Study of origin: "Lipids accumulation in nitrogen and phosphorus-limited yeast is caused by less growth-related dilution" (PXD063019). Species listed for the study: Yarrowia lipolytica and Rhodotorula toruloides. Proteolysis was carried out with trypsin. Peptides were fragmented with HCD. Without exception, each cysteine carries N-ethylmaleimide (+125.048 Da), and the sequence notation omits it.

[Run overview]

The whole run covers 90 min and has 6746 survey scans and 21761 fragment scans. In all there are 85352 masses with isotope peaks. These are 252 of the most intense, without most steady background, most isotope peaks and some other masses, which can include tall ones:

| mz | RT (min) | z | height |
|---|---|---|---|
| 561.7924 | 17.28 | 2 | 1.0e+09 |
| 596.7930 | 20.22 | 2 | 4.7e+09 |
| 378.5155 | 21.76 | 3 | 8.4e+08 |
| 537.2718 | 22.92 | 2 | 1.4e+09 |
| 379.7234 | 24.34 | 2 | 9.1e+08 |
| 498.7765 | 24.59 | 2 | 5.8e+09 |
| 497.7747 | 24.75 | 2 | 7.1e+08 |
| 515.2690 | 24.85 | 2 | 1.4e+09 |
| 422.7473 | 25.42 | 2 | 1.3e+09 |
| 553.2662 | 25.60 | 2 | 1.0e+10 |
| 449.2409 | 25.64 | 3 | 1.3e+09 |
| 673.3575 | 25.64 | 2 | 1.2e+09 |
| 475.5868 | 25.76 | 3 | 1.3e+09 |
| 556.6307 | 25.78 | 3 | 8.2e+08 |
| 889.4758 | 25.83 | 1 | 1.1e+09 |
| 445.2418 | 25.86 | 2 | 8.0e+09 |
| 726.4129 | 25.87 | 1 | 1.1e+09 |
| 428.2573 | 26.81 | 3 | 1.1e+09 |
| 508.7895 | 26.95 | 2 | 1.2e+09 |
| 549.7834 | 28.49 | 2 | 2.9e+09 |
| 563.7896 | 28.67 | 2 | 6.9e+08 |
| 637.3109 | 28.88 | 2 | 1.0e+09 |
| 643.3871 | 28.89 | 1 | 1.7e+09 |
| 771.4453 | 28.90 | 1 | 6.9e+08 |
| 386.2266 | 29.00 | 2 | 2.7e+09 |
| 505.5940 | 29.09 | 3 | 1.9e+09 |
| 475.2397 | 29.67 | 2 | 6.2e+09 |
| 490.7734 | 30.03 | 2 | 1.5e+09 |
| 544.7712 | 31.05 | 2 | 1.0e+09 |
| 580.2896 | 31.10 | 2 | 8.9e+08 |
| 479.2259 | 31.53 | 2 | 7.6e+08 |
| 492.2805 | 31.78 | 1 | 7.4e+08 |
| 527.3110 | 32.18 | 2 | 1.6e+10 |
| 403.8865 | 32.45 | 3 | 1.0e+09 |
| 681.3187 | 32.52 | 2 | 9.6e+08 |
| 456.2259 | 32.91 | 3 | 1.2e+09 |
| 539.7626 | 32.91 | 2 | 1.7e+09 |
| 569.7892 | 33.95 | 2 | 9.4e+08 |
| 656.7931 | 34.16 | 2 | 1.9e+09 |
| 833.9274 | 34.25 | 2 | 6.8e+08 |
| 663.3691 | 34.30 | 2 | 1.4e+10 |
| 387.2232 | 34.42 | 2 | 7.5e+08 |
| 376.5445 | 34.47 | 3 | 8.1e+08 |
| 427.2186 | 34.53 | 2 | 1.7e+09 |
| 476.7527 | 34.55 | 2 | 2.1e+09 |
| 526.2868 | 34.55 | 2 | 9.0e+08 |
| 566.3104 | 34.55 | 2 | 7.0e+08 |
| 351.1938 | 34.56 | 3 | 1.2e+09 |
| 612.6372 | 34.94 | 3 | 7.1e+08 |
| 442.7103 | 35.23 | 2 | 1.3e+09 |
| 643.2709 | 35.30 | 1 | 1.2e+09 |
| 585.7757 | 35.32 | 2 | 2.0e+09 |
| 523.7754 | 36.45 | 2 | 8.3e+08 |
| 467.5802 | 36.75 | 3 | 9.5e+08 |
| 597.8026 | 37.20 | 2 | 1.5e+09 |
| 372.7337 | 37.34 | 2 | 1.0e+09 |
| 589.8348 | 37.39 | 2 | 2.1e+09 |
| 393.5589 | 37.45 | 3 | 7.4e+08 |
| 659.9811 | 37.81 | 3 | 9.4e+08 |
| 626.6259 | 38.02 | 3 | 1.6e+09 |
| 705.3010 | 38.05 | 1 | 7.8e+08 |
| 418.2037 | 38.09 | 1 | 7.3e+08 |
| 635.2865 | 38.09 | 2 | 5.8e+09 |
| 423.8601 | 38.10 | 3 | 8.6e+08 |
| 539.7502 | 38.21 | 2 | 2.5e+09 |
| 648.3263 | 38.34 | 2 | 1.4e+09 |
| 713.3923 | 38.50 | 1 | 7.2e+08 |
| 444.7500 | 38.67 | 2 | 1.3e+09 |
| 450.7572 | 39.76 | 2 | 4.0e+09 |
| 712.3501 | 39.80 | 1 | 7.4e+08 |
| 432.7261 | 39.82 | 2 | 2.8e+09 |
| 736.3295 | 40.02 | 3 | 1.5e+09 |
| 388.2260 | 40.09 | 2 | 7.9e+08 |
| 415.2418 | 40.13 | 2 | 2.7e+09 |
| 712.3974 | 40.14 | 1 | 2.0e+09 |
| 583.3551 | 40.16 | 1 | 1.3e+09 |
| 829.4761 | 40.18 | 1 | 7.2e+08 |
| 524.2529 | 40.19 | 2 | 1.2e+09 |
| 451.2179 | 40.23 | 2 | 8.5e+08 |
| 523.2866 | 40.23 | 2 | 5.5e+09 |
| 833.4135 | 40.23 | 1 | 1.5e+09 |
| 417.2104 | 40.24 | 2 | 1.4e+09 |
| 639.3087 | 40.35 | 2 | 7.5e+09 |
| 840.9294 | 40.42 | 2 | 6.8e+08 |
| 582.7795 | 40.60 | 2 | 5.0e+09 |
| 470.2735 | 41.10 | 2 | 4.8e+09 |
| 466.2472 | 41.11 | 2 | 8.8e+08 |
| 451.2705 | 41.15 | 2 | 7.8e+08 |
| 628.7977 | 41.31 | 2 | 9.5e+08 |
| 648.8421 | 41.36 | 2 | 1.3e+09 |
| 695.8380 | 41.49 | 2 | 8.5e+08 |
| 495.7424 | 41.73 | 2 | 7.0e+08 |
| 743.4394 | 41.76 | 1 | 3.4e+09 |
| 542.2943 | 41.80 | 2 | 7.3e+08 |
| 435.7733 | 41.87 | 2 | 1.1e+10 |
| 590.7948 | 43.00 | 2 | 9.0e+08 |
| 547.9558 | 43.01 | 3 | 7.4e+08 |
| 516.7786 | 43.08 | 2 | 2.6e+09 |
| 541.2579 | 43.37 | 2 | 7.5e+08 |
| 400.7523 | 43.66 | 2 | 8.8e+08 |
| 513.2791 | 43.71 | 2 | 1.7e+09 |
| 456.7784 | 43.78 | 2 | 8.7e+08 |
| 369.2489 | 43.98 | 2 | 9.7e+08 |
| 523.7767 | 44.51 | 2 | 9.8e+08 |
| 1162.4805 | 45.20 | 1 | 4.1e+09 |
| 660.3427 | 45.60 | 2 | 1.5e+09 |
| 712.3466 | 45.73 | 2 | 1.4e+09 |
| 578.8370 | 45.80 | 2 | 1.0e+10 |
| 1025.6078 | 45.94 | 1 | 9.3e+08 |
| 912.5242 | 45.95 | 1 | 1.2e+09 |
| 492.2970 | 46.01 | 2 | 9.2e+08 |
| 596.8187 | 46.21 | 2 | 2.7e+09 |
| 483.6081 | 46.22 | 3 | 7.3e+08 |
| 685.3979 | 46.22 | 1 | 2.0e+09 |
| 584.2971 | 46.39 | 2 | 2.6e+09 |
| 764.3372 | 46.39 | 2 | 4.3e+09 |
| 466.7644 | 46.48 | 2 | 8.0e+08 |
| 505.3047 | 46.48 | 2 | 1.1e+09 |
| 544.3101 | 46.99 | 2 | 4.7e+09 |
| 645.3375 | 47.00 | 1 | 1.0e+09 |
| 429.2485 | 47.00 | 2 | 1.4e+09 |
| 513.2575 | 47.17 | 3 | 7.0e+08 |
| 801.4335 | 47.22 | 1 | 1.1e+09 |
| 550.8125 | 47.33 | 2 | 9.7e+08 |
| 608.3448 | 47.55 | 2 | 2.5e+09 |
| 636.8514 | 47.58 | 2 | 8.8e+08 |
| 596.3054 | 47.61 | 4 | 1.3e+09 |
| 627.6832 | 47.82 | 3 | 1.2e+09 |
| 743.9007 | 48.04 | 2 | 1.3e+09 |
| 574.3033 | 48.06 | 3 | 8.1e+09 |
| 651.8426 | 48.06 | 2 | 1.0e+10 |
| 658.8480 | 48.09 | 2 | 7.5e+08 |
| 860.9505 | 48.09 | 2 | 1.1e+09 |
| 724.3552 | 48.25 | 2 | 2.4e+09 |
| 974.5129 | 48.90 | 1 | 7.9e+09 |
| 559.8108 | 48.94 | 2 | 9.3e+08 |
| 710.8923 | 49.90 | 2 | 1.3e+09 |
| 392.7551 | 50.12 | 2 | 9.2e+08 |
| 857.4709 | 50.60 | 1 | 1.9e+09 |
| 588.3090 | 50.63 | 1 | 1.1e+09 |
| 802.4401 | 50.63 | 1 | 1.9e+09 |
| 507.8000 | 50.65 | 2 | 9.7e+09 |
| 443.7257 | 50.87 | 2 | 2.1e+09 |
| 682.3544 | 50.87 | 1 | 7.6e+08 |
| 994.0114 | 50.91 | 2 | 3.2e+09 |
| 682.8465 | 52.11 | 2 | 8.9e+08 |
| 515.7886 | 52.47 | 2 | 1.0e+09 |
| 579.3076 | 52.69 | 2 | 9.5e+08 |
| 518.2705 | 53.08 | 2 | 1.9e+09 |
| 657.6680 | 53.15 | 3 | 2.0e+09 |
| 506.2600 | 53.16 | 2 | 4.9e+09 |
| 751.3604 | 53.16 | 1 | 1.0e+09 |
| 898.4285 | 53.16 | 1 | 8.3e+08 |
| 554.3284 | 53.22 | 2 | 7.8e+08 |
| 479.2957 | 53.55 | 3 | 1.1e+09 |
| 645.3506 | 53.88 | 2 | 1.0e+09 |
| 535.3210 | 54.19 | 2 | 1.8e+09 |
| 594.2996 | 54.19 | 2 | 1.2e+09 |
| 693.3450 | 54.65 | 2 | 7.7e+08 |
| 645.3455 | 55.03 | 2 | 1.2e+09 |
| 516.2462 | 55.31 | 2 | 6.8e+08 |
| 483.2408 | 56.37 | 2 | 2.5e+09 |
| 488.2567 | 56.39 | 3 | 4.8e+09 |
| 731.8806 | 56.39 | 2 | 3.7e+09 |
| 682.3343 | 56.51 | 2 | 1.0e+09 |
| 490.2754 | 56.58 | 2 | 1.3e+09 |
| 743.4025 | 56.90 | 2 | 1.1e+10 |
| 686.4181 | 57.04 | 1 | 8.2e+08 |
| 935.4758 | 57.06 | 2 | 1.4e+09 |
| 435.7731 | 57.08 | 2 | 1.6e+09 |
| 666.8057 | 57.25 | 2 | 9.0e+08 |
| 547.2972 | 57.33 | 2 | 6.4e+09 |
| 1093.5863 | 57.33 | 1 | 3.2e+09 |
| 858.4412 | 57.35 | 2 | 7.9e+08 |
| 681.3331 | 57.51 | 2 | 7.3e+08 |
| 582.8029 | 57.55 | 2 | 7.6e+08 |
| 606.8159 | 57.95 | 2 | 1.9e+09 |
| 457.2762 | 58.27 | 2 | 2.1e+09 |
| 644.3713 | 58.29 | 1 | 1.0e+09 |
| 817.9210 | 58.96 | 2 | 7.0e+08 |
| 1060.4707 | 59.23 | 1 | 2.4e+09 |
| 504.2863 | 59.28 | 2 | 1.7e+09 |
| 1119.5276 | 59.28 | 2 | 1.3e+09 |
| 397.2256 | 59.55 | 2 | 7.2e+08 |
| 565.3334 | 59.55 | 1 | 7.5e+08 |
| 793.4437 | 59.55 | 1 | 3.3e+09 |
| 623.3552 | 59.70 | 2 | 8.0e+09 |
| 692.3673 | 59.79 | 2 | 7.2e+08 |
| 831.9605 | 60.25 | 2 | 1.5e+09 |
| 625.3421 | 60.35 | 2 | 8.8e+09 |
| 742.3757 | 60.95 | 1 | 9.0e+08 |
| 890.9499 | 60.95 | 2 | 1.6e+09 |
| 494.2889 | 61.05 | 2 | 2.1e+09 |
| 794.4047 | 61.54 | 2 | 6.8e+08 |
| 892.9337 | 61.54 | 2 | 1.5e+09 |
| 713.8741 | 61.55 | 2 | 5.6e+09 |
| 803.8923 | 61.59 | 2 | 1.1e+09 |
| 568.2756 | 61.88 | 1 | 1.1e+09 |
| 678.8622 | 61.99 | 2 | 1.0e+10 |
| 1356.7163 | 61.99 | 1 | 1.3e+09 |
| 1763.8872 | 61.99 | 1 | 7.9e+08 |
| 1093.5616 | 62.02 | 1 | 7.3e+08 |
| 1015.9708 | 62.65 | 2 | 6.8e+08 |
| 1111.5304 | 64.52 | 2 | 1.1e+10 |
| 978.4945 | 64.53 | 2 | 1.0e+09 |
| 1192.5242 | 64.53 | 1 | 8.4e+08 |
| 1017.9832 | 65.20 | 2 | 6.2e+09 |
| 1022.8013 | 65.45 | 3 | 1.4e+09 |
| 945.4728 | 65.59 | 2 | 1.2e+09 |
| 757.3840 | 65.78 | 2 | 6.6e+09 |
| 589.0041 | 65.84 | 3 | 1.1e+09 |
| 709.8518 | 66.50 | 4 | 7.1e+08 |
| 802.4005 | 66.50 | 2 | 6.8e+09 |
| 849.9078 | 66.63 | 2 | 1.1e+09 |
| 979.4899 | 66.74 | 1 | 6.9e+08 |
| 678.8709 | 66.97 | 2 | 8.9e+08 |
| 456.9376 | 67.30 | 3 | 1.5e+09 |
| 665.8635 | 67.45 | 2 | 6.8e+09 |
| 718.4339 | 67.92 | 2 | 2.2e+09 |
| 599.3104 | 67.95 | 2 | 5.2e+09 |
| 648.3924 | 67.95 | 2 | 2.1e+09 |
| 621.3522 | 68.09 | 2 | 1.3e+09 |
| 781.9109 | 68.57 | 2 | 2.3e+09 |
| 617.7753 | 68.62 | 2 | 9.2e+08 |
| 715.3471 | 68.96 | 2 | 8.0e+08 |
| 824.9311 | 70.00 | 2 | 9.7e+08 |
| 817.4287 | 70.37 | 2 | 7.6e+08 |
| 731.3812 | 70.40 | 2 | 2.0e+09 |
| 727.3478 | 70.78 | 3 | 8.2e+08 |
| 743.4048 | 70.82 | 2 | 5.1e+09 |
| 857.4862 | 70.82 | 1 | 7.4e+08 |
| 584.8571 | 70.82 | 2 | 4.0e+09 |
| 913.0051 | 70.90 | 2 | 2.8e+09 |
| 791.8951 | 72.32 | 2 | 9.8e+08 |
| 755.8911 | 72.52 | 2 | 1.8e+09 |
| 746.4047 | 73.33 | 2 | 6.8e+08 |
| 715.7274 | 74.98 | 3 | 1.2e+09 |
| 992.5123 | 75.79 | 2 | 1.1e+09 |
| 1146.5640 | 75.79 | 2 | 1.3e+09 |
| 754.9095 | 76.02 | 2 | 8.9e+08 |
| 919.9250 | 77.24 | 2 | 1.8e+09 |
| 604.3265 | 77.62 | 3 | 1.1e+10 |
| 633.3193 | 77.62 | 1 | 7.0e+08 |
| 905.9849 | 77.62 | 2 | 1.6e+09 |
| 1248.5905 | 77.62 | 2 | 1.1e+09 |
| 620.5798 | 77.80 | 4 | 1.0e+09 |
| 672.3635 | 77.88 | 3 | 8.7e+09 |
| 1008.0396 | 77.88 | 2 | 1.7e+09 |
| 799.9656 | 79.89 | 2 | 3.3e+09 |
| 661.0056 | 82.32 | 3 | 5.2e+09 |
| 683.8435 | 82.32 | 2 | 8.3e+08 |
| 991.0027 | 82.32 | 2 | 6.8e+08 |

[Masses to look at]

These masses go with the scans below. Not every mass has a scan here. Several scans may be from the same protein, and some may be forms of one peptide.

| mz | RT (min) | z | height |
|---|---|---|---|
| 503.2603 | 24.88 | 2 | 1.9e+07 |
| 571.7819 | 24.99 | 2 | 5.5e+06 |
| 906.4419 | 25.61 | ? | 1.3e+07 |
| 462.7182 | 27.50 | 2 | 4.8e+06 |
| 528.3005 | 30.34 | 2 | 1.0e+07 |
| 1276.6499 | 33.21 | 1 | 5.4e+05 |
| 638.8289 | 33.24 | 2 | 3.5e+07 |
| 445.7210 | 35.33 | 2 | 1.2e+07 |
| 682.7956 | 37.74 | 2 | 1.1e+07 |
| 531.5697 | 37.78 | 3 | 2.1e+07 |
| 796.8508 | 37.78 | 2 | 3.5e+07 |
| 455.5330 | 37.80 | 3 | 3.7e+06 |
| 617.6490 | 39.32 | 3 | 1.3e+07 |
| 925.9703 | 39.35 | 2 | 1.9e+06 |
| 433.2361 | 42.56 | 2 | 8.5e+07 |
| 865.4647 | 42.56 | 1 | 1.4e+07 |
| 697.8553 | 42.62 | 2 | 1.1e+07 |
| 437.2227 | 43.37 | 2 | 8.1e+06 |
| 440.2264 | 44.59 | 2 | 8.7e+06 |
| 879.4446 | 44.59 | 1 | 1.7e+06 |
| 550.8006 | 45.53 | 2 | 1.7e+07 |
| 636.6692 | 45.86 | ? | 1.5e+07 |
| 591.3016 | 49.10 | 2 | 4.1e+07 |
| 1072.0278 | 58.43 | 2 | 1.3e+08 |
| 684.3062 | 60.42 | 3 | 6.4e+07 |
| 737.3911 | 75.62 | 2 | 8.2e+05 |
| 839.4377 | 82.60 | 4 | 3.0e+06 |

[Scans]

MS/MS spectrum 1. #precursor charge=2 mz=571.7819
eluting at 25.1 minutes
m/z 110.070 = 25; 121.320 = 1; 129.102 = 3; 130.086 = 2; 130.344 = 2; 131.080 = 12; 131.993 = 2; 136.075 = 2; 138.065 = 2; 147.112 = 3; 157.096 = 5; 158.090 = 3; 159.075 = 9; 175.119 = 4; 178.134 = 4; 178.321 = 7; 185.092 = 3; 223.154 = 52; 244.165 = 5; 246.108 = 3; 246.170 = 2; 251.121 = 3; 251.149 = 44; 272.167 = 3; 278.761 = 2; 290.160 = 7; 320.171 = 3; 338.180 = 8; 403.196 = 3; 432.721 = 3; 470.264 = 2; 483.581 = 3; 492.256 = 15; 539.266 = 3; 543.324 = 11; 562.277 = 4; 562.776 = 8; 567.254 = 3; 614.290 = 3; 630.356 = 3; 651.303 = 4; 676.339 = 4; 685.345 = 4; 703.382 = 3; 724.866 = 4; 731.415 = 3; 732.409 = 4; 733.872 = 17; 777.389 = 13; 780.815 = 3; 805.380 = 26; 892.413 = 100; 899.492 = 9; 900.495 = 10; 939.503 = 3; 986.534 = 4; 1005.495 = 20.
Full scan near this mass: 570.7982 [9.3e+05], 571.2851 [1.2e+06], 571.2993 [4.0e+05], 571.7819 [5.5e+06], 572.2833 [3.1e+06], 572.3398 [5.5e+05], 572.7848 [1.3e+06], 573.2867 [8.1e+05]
Candidate sequences:
* HISPTDGRPY - 0.99
Source protein: Formin binding protein (AAT19DRAFT_12149, A0A2T0AFE2)
Ion assignments:
imm(H) 110.070
imm(Y) 136.075
int. SP-CO 157.096
int. SP 185.092
a2 223.154
b2 251.149
b3-H2O 320.171
b3 338.180
y7^2+ 403.196
b8^2+ 432.721
y4 492.256
prec-H2O^2+ 562.776
b6 651.303
y7 805.380
y8 892.413
y9 1005.495

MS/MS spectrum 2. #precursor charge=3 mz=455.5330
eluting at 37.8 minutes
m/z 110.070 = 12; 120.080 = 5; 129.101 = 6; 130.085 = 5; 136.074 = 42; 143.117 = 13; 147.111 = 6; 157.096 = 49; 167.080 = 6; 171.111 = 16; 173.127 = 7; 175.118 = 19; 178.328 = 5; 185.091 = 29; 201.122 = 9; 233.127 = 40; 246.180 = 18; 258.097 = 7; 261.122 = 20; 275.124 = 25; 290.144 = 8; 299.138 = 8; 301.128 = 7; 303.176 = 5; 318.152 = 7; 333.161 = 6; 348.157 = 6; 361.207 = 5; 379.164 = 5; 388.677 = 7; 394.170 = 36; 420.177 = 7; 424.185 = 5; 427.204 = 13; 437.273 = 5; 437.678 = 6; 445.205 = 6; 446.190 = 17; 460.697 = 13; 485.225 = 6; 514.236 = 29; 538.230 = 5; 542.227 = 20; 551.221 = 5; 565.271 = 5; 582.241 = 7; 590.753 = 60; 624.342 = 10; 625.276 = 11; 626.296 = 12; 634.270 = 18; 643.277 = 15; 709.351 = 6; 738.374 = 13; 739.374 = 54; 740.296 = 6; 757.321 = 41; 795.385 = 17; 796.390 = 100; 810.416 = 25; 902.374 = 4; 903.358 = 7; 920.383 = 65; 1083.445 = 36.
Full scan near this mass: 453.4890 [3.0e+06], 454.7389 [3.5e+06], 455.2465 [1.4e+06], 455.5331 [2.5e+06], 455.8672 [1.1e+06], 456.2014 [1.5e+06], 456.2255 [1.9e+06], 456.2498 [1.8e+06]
Candidate sequences:
* PSPYYNESHDR - 0.99
Source protein: Putative acyl-CoA dehydrogenase (FGENESH: predicted gene_3.214, A0A0K3CB97)
Ion assignments:
imm(H) 110.070
imm(Y) 136.074
a2 157.096
b2-H2O 167.080
y1 175.118
b2 185.091
int. PY-CO 233.127
int. PY 261.122
y2 290.144
int. SPY 348.157
y6^2+ 379.164
y9^3+ 394.170
int. PYY 424.185
y3 427.204
b4 445.205
y7^2+ 460.697
y4 514.236
b9^2+ 538.230
y8^2+ 542.227
y9-NH3^2+ 582.241
y9^2+ 590.753
y10^2+ 634.270
y5 643.277
y6-NH3 740.296
y6 757.321
y7-H2O 902.374
y7-NH3 903.358
y7 920.383
y8 1083.445

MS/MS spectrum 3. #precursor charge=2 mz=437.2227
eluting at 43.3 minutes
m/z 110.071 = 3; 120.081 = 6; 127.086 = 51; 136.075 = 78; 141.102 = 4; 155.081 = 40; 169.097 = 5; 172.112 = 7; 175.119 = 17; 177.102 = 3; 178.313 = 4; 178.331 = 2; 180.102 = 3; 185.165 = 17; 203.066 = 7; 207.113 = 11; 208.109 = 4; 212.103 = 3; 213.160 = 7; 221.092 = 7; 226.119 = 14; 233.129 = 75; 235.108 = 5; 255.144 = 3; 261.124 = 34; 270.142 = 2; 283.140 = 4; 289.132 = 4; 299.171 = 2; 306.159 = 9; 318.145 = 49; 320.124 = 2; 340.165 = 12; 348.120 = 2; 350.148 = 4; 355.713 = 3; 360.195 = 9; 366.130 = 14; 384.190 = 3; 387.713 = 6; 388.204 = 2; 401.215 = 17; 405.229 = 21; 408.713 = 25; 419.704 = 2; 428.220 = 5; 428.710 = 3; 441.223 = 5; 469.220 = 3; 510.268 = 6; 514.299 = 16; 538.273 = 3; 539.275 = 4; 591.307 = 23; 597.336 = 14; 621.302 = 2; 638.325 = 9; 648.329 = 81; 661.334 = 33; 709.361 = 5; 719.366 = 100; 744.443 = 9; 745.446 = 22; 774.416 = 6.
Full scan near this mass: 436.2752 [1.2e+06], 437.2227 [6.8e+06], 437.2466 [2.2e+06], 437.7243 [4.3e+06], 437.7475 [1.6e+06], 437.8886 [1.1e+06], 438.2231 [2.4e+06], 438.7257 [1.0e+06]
Candidate sequences:
* GPAGWVMR - 0.99
Source protein: Uncharacterized protein (FGENESH: predicted gene_11.324, A0A0K3CMQ6)
Ion assignments:
a2 127.086
int. PA-CO 141.102
b2 155.081
int. PA 169.097
y1 175.119
b3-H2O 208.109
b3 226.119
a4 255.144
b4 283.140
y2-NH3 289.132
y2 306.159
y3-NH3 388.204
y3 405.229
y7^2+ 408.713
prec-H2O^2+ 428.220
prec-NH3^2+ 428.710
a5 441.223
b5 469.220
y4 591.307
y5 648.329
y6 719.366

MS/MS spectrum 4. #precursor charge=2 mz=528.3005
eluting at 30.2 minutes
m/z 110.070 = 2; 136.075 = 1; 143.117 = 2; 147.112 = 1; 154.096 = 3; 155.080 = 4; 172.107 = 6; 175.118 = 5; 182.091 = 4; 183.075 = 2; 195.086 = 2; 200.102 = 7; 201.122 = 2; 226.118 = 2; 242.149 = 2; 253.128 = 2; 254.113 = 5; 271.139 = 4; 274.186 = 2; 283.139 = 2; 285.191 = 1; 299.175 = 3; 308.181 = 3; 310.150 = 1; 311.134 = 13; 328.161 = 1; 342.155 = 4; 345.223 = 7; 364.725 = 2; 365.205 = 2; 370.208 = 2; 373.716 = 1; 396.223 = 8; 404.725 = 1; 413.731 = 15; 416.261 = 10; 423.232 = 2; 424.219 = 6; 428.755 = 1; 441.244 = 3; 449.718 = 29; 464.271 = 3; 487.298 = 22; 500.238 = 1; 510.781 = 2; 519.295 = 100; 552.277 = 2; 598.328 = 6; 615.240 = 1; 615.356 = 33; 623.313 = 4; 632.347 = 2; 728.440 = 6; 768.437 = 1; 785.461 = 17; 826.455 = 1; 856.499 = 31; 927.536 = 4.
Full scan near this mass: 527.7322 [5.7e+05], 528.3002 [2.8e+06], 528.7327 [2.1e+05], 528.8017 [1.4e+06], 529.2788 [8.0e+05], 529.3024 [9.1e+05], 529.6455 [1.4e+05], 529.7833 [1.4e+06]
Candidate sequences:
* QAAGLQAAAVR - 0.99
Source protein: Uncharacterized protein (AAT19DRAFT_11087, A0A2S9ZX59)
Ion assignments:
a2 172.107
y1 175.118
b2-H2O 182.091
b2-NH3 183.075
b2 200.102
int. LQ 242.149
b3-H2O 253.128
b3-NH3 254.113
b3 271.139
y2 274.186
y6^2+ 308.181
b4-H2O 310.150
b4-NH3 311.134
b4 328.161
y3 345.223
y7^2+ 364.725
int. AGLQ 370.208
y4 416.261
b5-H2O 423.232
b5-NH3 424.219
y9^2+ 428.755
b5 441.244
y10^2+ 464.271
y5 487.298
prec-H2O^2+ 519.295
b6-NH3 552.277
y6-NH3 598.328
y6 615.356
b7-NH3 623.313
y7 728.440
y8-NH3 768.437
y8 785.461
y9 856.499
y10 927.536

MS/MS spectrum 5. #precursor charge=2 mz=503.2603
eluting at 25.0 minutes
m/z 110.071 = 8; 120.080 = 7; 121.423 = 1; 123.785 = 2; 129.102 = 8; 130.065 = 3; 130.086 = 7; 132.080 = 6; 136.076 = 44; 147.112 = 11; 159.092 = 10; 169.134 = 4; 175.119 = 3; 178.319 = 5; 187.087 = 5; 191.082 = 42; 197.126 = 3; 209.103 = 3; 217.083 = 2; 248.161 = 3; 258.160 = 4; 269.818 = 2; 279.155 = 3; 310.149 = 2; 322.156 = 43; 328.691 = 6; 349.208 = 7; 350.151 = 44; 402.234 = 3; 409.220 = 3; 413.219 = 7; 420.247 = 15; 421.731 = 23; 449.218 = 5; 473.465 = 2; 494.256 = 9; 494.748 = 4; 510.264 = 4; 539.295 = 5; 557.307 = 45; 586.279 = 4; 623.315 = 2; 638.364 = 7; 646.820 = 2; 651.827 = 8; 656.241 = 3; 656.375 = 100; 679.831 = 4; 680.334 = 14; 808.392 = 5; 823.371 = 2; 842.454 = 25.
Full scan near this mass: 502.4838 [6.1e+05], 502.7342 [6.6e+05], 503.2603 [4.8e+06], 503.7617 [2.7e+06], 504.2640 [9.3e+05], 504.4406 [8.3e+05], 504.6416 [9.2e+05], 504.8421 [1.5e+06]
Candidate sequences:
* YWVHATTK - 0.99
Source protein: Formin binding protein (AAT19DRAFT_12149, A0A2T0AFE2)
Ion assignments:
imm(H) 110.071
y1-H2O 129.102
y1-NH3 130.086
imm(Y) 136.076
y1 147.112
imm(W) 159.092
int. HA 209.103
y2 248.161
y5^2+ 279.155
a2 322.156
y6^2+ 328.691
y3 349.208
b2 350.151
y4-H2O 402.234
int. VHAT 409.220
y7-NH3^2+ 413.219
y4 420.247
y7^2+ 421.731
b3 449.218
prec-H2O^2+ 494.256
prec-NH3^2+ 494.748
y5-H2O 539.295
y5 557.307
b4 586.279
y6-H2O 638.364
y6 656.375
y7 842.454

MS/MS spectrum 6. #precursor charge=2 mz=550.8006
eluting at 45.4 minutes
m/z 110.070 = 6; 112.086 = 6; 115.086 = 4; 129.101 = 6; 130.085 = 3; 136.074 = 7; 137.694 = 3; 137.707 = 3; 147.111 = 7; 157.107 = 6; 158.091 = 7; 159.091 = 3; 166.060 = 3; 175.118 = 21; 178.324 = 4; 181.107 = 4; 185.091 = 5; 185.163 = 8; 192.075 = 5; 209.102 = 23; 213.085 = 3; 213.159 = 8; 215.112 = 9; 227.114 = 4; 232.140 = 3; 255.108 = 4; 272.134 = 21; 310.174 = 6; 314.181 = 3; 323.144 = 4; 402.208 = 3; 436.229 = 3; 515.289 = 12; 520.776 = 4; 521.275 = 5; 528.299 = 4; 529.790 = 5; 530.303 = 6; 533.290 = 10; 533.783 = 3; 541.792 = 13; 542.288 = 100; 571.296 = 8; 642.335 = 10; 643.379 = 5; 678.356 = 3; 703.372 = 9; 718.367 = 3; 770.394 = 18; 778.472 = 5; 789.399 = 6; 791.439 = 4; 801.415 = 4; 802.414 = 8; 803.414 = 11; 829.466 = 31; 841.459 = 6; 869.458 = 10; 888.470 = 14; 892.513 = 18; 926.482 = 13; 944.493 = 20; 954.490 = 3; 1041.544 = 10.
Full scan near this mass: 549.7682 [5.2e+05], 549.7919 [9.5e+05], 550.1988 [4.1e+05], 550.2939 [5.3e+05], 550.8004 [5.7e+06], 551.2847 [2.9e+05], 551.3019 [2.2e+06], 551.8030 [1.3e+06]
Candidate sequences:
* RDWLAQVGR - 0.99
Source protein: RHTO0S01e14114g1_1 (RHTO0S_01e14114g, A0A061AG34)
Ion assignments:
imm(R-NH3) 112.086
y1-H2O 157.107
y1-NH3 158.091
imm(W) 159.091
y1 175.118
y2-NH3 215.112
y2 232.140
b2-NH3 255.108
b2 272.134
y3-NH3 314.181
y5 530.303
prec-H2O^2+ 541.792
prec-NH3^2+ 542.288
b4 571.296
b5 642.335
y6 643.379
b6 770.394
y7 829.466
b7 869.458
b8 926.482
y8 944.493

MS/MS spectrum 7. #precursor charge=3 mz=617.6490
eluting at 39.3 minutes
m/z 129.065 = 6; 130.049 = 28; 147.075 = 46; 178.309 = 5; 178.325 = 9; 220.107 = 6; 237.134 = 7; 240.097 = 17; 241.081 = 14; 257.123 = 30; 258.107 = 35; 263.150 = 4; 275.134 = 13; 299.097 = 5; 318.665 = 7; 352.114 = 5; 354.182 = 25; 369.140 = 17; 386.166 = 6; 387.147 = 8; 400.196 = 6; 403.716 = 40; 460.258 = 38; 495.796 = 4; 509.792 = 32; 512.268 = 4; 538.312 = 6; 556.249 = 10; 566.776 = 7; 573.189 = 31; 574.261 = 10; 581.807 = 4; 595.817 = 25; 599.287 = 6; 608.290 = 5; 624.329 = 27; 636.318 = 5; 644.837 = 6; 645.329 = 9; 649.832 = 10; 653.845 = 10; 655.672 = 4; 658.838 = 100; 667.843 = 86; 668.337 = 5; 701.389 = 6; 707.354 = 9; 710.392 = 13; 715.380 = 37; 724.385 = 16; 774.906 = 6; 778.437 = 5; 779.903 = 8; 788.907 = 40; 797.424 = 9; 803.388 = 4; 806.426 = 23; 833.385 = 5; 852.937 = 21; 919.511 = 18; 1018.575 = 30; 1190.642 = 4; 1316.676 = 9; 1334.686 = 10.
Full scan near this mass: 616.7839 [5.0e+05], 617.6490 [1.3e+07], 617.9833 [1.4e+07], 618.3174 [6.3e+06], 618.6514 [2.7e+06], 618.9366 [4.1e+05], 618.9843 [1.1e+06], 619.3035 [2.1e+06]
Candidate sequences:
* ERVNHAVLVGDGSIEQQ - 0.98
Source protein: Calcineurin-like phosphoesterase domain-containing protein (AAT19DRAFT_16631, A0A2T0A3W2)
Ion assignments:
y1-H2O 129.065
y1-NH3 130.049
y1 147.075
y2-H2O 257.123
y2-NH3 258.107
y2 275.134
b5^2+ 318.665
b6^2+ 354.182
y3-H2O 386.166
y3-NH3 387.147
b7^2+ 403.716
b8^2+ 460.258
b9^2+ 509.792
b11^2+ 595.817
b12^2+ 624.329
b5 636.318
b13-H2O^2+ 658.838
b13^2+ 667.843
y13-NH3^2+ 668.337
b6 707.354
b14-H2O^2+ 715.380
b14^2+ 724.385
b15-H2O^2+ 779.903
b15^2+ 788.907
b7 806.426
b16^2+ 852.937
b8 919.511
b9 1018.575
b11 1190.642
b13-H2O 1316.676
b13 1334.686

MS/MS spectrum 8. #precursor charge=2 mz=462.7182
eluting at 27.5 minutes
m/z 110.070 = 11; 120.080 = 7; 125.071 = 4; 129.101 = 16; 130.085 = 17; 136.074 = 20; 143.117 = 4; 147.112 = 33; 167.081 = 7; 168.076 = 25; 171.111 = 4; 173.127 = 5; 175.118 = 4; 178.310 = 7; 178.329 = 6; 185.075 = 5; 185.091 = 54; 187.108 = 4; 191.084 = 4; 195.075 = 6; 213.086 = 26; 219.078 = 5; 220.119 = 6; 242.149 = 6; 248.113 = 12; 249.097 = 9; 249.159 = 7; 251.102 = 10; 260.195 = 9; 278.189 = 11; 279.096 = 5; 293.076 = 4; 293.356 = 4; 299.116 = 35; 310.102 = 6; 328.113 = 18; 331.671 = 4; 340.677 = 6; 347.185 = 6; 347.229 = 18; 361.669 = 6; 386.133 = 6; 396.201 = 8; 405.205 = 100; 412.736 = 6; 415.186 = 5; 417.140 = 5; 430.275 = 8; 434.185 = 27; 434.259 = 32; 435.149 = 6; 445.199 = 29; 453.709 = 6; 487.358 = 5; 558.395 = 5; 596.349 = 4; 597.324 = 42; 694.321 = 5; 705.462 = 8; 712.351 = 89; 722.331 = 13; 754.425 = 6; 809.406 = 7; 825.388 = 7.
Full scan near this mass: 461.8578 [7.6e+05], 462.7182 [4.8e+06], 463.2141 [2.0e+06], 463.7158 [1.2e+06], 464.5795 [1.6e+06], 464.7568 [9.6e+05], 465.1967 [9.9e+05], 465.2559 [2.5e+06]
Candidate sequences:
* DPDYSSIK - 0.99
Source protein: Putative hydrolase (FGENESH: predicted gene_1.239, A0A0K3C6A4)
Ion assignments:
y1-H2O 129.101
y1-NH3 130.085
imm(Y) 136.074
y1 147.112
a2 185.091
b2-H2O 195.075
b2 213.086
int. YS 251.102
y2 260.195
int. DY 279.096
b3-H2O 310.102
b3 328.113
y3 347.229
y7-H2O^2+ 396.201
y7^2+ 405.205
y4 434.259
prec-H2O^2+ 453.709
y5 597.324
y6 712.351
y7 809.406

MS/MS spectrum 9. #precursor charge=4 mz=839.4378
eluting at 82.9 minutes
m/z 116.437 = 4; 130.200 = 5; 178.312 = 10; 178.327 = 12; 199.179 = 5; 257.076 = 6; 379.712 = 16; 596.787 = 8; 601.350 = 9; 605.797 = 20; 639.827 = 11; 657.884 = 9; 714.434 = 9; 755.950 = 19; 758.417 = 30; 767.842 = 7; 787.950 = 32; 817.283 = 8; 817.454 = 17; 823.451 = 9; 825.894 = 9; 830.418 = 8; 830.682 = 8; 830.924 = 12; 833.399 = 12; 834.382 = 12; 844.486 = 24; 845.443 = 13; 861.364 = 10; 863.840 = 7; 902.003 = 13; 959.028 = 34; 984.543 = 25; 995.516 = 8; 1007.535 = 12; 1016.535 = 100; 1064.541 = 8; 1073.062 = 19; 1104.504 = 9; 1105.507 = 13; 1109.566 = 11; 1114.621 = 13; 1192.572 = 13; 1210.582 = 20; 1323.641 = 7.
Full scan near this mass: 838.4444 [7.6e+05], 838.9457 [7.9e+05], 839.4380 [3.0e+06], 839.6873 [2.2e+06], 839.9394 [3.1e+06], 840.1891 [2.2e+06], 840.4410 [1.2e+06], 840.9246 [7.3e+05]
Candidate sequences: unknown

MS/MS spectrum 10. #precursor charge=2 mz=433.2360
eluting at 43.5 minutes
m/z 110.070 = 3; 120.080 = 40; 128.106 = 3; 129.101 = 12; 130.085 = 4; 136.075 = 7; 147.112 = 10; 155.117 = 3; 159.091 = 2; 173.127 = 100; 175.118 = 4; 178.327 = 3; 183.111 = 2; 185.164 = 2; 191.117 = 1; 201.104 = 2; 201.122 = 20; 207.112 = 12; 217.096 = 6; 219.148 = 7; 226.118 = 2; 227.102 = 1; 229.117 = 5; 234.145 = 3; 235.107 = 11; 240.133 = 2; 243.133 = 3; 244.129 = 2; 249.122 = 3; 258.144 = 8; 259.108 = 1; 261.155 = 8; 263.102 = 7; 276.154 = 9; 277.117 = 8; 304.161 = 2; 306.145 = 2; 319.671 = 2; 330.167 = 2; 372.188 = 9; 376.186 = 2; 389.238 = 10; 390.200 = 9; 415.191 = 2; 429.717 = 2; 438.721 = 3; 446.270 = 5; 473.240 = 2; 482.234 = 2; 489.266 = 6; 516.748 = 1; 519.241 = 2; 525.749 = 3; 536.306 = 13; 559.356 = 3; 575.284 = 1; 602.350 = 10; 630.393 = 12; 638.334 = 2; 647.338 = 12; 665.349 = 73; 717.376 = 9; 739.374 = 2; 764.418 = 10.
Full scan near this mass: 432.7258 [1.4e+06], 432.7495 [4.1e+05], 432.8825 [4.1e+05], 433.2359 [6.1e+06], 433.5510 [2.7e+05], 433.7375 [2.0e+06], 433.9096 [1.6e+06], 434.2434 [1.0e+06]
Candidate sequences:
* TVEFLEK - 0.90
Ion assignments:
imm(F) 120.080
y1-H2O 129.101
y1-NH3 130.085
y1 147.112
a2 173.127
b2-H2O 183.111
b2 201.122
int. VE 229.117
int. LE 243.133
int. EF-CO 249.122
y2-H2O 258.144
int. EF-H2O 259.108
y2 276.154
int. EF 277.117
b3 330.167
int. EFL-H2O 372.188
int. VEF 376.186
y3 389.238
int. EFL 390.200
int. VEFL 489.266
int. EFLE 519.241
y4 536.306
y5-H2O 647.338
y5 665.349
y6 764.418
Probably co-isolated: AYALALSR/2 at m/z 432.75, with y1 175.118, b2 235.107, b3 306.145, y4 446.270, y5 559.356, y6 630.393

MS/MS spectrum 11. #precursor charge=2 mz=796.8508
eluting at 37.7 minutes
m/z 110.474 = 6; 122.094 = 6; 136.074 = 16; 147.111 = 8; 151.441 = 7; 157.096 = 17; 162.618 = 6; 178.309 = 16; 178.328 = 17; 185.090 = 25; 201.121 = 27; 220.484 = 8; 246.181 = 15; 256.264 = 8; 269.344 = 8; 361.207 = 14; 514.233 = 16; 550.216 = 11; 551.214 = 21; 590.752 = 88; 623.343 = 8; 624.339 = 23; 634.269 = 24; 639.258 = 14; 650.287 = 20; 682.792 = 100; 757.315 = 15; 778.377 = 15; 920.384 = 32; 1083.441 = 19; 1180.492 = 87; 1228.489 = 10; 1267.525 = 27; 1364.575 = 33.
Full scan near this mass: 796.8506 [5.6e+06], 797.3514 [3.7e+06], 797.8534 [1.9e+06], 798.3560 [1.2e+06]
Compared with scan 2, the neutral mass is about 228.11 Da heavier. The two peak together, so the shorter may have broken off the longer in the ion source. Recurring here: that scan's y4, y6, y7, y8, y9^2+ and y10^2+.
Candidate sequences:
* DLPSPYYNESHDR - 0.99
Source protein: Putative acyl-CoA dehydrogenase (FGENESH: predicted gene_3.214, A0A0K3CB97)
Ion assignments:
imm(Y) 136.074
int. PS-CO 157.096
int. PS 185.090
a2 201.121
y4 514.233
y9^2+ 590.752
y10^2+ 634.269
y11^2+ 682.792
y6 757.315
y7 920.384
y8 1083.441
y9 1180.492
y10 1267.525
y11 1364.575

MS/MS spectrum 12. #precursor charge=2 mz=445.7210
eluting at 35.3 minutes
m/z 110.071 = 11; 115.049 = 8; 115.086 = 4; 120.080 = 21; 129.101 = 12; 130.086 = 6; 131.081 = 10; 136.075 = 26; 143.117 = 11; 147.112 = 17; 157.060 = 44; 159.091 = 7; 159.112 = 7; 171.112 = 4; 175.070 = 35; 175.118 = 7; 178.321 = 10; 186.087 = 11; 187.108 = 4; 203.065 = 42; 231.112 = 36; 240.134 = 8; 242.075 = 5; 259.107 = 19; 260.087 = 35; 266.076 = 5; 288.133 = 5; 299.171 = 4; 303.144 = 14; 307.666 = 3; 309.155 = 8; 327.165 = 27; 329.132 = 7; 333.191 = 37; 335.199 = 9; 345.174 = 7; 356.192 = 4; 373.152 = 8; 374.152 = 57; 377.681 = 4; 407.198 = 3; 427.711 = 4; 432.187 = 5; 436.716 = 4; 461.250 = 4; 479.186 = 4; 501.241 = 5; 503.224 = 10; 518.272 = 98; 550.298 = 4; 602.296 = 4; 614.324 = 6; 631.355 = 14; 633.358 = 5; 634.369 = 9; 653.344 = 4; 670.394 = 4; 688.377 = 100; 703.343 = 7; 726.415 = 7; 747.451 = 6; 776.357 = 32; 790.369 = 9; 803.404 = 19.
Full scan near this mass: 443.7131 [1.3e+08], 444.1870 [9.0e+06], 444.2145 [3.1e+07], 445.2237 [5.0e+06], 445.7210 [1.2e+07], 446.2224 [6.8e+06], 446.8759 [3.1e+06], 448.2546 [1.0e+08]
Candidate sequences:
* SDGLGQWK - 0.99
Source protein: Uncharacterized protein (Rt10032_c08g3603, A0A511KI80)
Ion assignments:
y1-H2O 129.101
y1-NH3 130.086
int. GL-CO 143.117
y1 147.112
imm(W) 159.091
int. GL 171.112
a2 175.070
int. GQ 186.087
b2 203.065
b3-H2O 242.075
b3 260.087
int. LGQ 299.171
y5-NH3^2+ 307.666
y2 333.191
int. GLGQ 356.192
prec-H2O^2+ 436.716
y3 461.250
y4-NH3 501.241
y4 518.272
y5-NH3 614.324
y5 631.355
y6 688.377
y7 803.404

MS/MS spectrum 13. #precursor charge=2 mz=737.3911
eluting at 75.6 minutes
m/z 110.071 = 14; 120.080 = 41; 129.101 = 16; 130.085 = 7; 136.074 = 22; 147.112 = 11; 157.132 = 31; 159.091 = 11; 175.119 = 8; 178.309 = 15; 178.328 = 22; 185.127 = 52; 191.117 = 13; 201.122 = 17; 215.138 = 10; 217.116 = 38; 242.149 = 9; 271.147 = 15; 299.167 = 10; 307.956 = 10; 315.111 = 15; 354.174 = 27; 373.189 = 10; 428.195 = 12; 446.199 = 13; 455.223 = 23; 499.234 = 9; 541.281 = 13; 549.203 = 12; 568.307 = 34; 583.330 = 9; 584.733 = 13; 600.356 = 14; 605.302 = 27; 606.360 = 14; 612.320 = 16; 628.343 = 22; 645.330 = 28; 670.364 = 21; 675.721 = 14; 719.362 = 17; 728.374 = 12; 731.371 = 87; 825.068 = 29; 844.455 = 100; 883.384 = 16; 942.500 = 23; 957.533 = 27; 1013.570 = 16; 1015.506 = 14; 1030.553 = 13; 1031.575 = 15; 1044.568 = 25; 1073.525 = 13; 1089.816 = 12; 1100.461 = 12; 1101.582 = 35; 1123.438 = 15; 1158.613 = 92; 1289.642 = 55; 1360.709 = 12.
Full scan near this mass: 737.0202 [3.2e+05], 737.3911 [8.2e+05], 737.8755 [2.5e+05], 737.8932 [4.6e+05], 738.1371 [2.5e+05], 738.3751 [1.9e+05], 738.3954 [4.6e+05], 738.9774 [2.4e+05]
Candidate sequences:
* LAMGGSILYLTHPT - 0.99
Source protein: RHTO0S01e14114g1_1 (RHTO0S_01e14114g, A0A061AG34)
Ion assignments:
imm(H) 110.071
imm(Y) 136.074
a2 157.132
b2 185.127
int. SI 201.122
int. LT 215.138
y2 217.116
y3 354.174
b4 373.189
y4 455.223
b6-H2O 499.234
y5 568.307
b7-H2O 612.320
y12^2+ 645.330
prec-H2O^2+ 728.374
y6 731.371
y7 844.455
y8 957.533
y9 1044.568
y10 1101.582
y11 1158.613
y12 1289.642
y13 1360.709

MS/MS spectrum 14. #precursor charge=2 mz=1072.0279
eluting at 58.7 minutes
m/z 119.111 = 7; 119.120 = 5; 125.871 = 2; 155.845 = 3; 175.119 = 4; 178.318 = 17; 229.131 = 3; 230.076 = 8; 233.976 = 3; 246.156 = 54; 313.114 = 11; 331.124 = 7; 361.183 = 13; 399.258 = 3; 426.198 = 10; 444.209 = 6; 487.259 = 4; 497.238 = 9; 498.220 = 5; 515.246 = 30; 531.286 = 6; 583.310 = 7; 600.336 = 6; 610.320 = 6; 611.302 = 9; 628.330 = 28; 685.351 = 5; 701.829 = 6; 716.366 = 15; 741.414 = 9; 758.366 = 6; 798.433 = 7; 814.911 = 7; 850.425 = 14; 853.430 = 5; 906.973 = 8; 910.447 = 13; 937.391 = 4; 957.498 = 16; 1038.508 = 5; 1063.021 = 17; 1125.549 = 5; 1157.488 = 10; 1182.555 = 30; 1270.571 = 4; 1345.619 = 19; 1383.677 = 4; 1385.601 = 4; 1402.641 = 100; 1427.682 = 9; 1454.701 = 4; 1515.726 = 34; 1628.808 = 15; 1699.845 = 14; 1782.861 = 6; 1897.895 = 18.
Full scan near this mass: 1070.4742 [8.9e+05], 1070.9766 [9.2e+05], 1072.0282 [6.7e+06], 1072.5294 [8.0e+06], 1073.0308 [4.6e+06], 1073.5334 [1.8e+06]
Candidate sequences: no peptide assigned

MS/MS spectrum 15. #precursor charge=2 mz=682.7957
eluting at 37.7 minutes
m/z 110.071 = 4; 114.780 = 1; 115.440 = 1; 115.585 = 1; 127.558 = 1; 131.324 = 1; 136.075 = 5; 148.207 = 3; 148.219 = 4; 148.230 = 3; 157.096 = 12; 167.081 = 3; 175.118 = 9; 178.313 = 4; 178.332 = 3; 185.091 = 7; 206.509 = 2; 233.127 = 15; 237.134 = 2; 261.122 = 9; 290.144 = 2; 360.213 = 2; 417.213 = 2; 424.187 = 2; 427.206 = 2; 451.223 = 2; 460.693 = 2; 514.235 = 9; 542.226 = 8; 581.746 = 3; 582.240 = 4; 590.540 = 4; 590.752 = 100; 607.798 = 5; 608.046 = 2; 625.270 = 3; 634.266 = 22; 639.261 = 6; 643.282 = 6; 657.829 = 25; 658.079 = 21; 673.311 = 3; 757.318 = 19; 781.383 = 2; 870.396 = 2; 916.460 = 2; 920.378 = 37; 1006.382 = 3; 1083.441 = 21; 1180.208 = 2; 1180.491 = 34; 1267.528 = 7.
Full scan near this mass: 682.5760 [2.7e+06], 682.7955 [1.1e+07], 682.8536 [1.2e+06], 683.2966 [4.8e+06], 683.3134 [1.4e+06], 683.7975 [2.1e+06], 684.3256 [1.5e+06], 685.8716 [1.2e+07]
Same neutral mass as scan 2, in a different charge state and at about the same time. Recurring here: that scan's y5, y6, y7, y7^2+, y8, y8^2+, y9^2+ and y10^2+.
Candidate sequences:
* PSPYYNESHDR - 0.99
Source protein: Putative acyl-CoA dehydrogenase (FGENESH: predicted gene_3.214, A0A0K3CB97)
Ion assignments:
imm(H) 110.071
imm(Y) 136.075
a2 157.096
b2-H2O 167.081
y1 175.118
b2 185.091
int. PY-CO 233.127
int. PY 261.122
y2 290.144
int. PYY 424.187
y3 427.206
y7^2+ 460.693
y4 514.235
y8^2+ 542.226
y9-H2O^2+ 581.746
y9-NH3^2+ 582.240
y9^2+ 590.752
y5-H2O 625.270
y10^2+ 634.266
y5 643.282
y6 757.318
y7 920.378
y8 1083.441
y9 1180.491
y10 1267.528

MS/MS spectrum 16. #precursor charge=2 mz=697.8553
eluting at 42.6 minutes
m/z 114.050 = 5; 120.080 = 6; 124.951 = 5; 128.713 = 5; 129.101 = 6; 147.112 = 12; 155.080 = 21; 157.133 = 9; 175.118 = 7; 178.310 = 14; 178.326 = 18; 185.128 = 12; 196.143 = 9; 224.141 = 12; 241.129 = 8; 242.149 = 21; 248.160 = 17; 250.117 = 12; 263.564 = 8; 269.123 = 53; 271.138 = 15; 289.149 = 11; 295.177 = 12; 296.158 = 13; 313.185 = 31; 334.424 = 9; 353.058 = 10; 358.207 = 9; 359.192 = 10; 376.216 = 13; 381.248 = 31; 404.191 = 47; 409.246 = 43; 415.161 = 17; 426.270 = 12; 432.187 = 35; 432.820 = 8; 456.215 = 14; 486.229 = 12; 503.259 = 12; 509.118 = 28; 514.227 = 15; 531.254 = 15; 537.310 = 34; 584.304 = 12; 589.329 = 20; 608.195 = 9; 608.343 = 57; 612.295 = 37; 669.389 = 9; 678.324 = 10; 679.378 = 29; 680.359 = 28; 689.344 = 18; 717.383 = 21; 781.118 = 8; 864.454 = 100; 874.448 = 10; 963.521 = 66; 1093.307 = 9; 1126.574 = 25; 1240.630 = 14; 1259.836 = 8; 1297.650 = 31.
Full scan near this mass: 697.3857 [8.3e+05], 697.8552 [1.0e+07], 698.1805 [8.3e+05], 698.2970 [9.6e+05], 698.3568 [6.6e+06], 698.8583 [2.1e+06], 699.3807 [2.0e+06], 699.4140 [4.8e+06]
Candidate sequences:
* PGNYVFQNVQTK - 0.99
Source protein: Uncharacterized protein (AAT19DRAFT_11087, A0A2S9ZX59)
Ion assignments:
imm(F) 120.080
y1-H2O 129.101
y1 147.112
b2 155.080
a3 241.129
y2 248.160
b3 269.123
y3-H2O 358.207
y6^2+ 359.192
y3 376.216
a4 404.191
b4-NH3 415.161
b4 432.187
a5 503.259
b5-NH3 514.227
b5 531.254
y5 589.329
y10-NH3^2+ 612.295
b6 678.324
prec-NH3^2+ 689.344
y6 717.383
y7 864.454
y8 963.521
y9 1126.574
y10 1240.630
y11 1297.650

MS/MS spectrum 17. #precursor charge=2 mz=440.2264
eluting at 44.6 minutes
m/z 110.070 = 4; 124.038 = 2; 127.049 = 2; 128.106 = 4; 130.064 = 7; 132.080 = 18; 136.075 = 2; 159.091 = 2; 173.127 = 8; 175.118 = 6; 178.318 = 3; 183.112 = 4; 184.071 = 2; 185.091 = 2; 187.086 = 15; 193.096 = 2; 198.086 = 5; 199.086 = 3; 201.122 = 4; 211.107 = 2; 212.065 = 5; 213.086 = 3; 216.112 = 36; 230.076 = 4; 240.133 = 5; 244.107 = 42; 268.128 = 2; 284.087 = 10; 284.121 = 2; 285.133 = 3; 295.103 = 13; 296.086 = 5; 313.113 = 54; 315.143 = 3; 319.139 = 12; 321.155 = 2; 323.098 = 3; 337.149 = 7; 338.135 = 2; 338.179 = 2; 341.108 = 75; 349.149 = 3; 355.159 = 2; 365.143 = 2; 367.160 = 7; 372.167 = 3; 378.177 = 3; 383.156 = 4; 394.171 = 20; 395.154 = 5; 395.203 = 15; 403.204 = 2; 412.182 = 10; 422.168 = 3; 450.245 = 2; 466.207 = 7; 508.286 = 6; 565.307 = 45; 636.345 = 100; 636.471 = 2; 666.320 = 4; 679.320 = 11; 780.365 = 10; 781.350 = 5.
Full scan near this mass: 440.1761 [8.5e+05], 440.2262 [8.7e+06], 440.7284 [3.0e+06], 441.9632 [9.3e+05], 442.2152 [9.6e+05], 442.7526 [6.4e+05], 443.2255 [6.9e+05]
Candidate sequences:
* GWAGIGYR - 0.99
Source protein: RHTO0S01e14114g1_1 (RHTO0S_01e14114g, A0A061AG34)
Ion assignments:
imm(Y) 136.075
imm(W) 159.091
y1 175.118
a2 216.112
b2 244.107
b3 315.143
y2-NH3 321.155
y2 338.179
b4 372.167
y3-NH3 378.177
y3 395.203
y7-NH3^2+ 403.204
y4 508.286
y5 565.307
y6 636.345

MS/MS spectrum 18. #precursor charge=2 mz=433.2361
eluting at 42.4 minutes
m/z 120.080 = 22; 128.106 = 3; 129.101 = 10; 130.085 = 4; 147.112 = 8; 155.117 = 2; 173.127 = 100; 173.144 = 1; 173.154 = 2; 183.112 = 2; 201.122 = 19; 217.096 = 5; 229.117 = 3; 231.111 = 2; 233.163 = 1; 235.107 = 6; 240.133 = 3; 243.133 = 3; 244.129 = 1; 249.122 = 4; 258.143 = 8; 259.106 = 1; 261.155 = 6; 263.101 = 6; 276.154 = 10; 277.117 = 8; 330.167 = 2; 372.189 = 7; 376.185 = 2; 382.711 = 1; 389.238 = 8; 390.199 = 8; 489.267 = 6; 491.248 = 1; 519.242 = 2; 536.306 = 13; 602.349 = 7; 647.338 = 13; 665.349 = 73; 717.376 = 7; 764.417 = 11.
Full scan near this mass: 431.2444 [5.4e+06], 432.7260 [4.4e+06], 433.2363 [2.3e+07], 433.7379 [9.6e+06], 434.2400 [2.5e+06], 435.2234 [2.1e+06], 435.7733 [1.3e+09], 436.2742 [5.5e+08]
The same precursor as scan 10. The peaks in common include that scan's b2, b3, y1, y2, y3, y4, y5 and y6.
Candidate sequences:
* TVEFLEK - 0.90
Ion assignments:
imm(F) 120.080
y1-H2O 129.101
y1-NH3 130.085
y1 147.112
a2 173.127
b2-H2O 183.112
b2 201.122
int. VE 229.117
int. LE 243.133
int. EF-CO 249.122
y2-H2O 258.143
int. EF-H2O 259.106
y2 276.154
int. EF 277.117
b3 330.167
int. EFL-H2O 372.189
int. VEF 376.185
y6^2+ 382.711
y3 389.238
int. EFL 390.199
int. VEFL 489.267
int. EFLE 519.242
y4 536.306
y5-H2O 647.338
y5 665.349
y6 764.417

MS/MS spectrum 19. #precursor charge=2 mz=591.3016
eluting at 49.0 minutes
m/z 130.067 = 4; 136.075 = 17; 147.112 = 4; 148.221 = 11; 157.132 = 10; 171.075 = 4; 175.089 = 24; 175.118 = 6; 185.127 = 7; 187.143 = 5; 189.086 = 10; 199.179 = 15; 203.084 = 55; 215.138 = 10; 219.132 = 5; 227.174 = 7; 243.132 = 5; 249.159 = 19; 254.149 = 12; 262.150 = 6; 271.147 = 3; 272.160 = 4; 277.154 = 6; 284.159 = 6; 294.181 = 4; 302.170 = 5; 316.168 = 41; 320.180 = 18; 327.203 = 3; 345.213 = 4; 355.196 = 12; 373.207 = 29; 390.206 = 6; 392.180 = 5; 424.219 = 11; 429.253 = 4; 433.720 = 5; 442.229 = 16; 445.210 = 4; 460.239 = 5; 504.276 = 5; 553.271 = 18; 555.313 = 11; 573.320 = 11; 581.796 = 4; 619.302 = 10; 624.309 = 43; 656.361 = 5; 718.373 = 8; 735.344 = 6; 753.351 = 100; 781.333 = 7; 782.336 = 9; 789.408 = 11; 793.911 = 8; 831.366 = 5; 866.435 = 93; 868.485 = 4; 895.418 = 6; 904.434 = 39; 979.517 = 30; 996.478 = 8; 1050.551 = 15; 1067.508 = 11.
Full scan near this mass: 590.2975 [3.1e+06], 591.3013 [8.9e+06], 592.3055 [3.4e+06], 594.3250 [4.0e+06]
Candidate sequences:
* MAIIEAYQSR - 0.99
Source protein: Calcium-transporting ATPase (RHTO0S_01e09714g, A0A061AFI6)
Ion assignments:
imm(Y) 136.075
int. AI-CO 157.132
a2 175.089
y1 175.118
int. AI 185.127
int. II-CO 199.179
b2 203.084
int. IE-CO 215.138
int. II 227.174
int. IE 243.132
y2 262.150
b3 316.168
y3 390.206
b4 429.253
y7^2+ 433.720
y4 553.271
y5 624.309
y6-H2O 735.344
y6 753.351
y7 866.435
y8 979.517
y9 1050.551

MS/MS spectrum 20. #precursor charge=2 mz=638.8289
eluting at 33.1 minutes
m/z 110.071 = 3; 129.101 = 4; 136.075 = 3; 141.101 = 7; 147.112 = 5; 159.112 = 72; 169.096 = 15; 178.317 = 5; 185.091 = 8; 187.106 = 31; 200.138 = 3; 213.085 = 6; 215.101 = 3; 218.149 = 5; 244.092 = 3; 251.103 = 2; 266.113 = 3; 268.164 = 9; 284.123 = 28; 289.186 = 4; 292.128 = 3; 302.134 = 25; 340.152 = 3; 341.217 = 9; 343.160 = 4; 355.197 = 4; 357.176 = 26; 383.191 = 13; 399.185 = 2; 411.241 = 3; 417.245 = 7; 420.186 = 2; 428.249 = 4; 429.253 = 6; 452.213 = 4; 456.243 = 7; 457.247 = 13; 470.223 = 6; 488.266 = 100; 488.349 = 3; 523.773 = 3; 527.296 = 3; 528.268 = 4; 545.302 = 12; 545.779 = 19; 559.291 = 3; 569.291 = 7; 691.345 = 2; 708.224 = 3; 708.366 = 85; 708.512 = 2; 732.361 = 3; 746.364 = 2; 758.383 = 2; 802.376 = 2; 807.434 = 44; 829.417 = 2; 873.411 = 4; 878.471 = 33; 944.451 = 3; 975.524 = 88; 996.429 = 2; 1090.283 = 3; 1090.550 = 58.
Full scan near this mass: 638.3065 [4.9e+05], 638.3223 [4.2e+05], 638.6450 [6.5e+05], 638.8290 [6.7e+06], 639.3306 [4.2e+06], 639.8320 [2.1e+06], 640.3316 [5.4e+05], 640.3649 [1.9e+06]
Candidate sequences:
* SVDPAVYQQAAK - 0.99
Source protein: Putative acyl-CoA dehydrogenase (FGENESH: predicted gene_3.214, A0A0K3CB97)
Ion assignments:
y1-H2O 129.101
imm(Y) 136.075
y1 147.112
a2 159.112
b2-H2O 169.096
int. DP-CO 185.091
b2 187.106
y2-H2O 200.138
int. DP 213.085
int. VD 215.101
y2 218.149
int. PAV 268.164
b3-H2O 284.123
y3 289.186
int. YQ 292.128
b3 302.134
int. VDPA 383.191
b4 399.185
y4 417.245
int. YQQ 420.186
b5-H2O 452.213
b5 470.223
y9^2+ 488.266
y5 545.302
y10^2+ 545.779
b6 569.291
y6-NH3 691.345
y6 708.366
b7 732.361
y7 807.434
y8 878.471
y9 975.524
y10 1090.550

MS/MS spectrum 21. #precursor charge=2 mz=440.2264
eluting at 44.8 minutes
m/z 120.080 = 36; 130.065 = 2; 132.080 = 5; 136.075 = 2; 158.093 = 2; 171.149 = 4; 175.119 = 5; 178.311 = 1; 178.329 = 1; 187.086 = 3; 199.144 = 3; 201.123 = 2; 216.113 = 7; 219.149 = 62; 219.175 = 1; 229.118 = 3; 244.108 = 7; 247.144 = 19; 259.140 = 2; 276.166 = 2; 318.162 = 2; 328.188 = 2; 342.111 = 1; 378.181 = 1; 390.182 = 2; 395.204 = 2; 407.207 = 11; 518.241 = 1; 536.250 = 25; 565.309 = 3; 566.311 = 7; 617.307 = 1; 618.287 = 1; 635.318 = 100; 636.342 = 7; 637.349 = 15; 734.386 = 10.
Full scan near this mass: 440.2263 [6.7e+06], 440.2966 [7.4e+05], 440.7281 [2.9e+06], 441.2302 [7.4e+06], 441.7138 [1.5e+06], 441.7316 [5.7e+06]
The same precursor as scan 17 and at about the same time. The peaks in common include that scan's b2, y1, y3, y5 and y6.
Candidate sequences:
* GWAGIGYR - 0.90
Source protein: RHTO0S01e14114g1_1 (RHTO0S_01e14114g, A0A061AG34)
Ion assignments:
imm(Y) 136.075
y1-NH3 158.093
y1 175.119
a2 216.113
b2 244.108
y3-NH3 378.181
y3 395.204
y5 565.309
y6 636.342

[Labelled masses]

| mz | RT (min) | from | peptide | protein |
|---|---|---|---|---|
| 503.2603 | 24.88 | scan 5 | YWVHATTK | Formin binding protein (A0A2T0AFE2) |
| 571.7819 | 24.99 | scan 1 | HISPTDGRPY | Formin binding protein (A0A2T0AFE2) |
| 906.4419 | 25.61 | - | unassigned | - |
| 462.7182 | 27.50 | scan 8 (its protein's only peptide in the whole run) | DPDYSSIK | Putative hydrolase (A0A0K3C6A4) (rests on one peptide) |
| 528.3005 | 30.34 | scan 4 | QAAGLQAAAVR | Uncharacterized protein (A0A2S9ZX59) |
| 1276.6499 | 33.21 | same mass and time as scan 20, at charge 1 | SVDPAVYQQAAK | Putative acyl-CoA dehydrogenase (A0A0K3CB97) |
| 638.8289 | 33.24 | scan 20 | SVDPAVYQQAAK | Putative acyl-CoA dehydrogenase (A0A0K3CB97) |
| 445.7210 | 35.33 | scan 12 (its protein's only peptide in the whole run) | SDGLGQWK | Uncharacterized protein (A0A511KI80) (rests on one peptide) |
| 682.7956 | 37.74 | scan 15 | PSPYYNESHDR | Putative acyl-CoA dehydrogenase (A0A0K3CB97) |
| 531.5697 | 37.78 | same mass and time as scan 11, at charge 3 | DLPSPYYNESHDR | Putative acyl-CoA dehydrogenase (A0A0K3CB97) |
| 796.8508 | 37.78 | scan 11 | DLPSPYYNESHDR | Putative acyl-CoA dehydrogenase (A0A0K3CB97) |
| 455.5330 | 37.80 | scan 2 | PSPYYNESHDR | Putative acyl-CoA dehydrogenase (A0A0K3CB97) |
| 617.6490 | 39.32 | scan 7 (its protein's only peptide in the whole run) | ERVNHAVLVGDGSIEQQ | Calcineurin-like phosphoesterase domain-containing protein (A0A2T0A3W2) (rests on one peptide) |
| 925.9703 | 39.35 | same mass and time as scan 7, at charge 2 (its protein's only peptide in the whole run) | ERVNHAVLVGDGSIEQQ | Calcineurin-like phosphoesterase domain-containing protein (A0A2T0A3W2) (rests on one peptide) |
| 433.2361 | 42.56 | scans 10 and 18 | TVEFLEK | - |
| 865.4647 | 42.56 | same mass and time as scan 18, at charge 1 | TVEFLEK | - |
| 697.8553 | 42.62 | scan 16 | PGNYVFQNVQTK | Uncharacterized protein (A0A2S9ZX59) |
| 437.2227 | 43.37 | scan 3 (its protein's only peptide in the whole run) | GPAGWVMR | Uncharacterized protein (A0A0K3CMQ6) (rests on one peptide) |
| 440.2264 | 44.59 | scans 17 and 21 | GWAGIGYR | RHTO0S01e14114g1_1 (A0A061AG34) |
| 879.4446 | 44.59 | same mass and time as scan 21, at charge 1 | GWAGIGYR | RHTO0S01e14114g1_1 (A0A061AG34) |
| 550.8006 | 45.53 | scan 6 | RDWLAQVGR | RHTO0S01e14114g1_1 (A0A061AG34) |
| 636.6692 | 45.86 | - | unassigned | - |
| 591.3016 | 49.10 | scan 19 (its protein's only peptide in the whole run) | MAIIEAYQSR | Calcium-transporting ATPase (A0A061AFI6) (rests on one peptide) |
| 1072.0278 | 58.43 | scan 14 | unassigned | - |
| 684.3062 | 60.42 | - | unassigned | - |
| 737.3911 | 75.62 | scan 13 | LAMGGSILYLTHPT | RHTO0S01e14114g1_1 (A0A061AG34) |
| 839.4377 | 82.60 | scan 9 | unassigned | - |

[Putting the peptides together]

- Scans 1 and 5: 2 peptides of Formin binding protein (AAT19DRAFT_12149, A0A2T0AFE2). These scans cover residues 16-25 and 64-71 of its 725 residues.
- Scans 2, 11, 15 and 20: 3 peptides of Putative acyl-CoA dehydrogenase (FGENESH: predicted gene_3.214, A0A0K3CB97). These scans cover residues 17-29 and 55-66 of its 434 residues.
- Scans 4 and 16: 2 peptides of Uncharacterized protein (AAT19DRAFT_11087, A0A2S9ZX59). These scans cover residues 204-214 and 217-228 of its 431 residues.
- Scans 6, 13, 17 and 21: 3 peptides of RHTO0S01e14114g1_1 (RHTO0S_01e14114g, A0A061AG34). These scans cover residues 291-304, 312-319 and 330-338 of its 381 residues.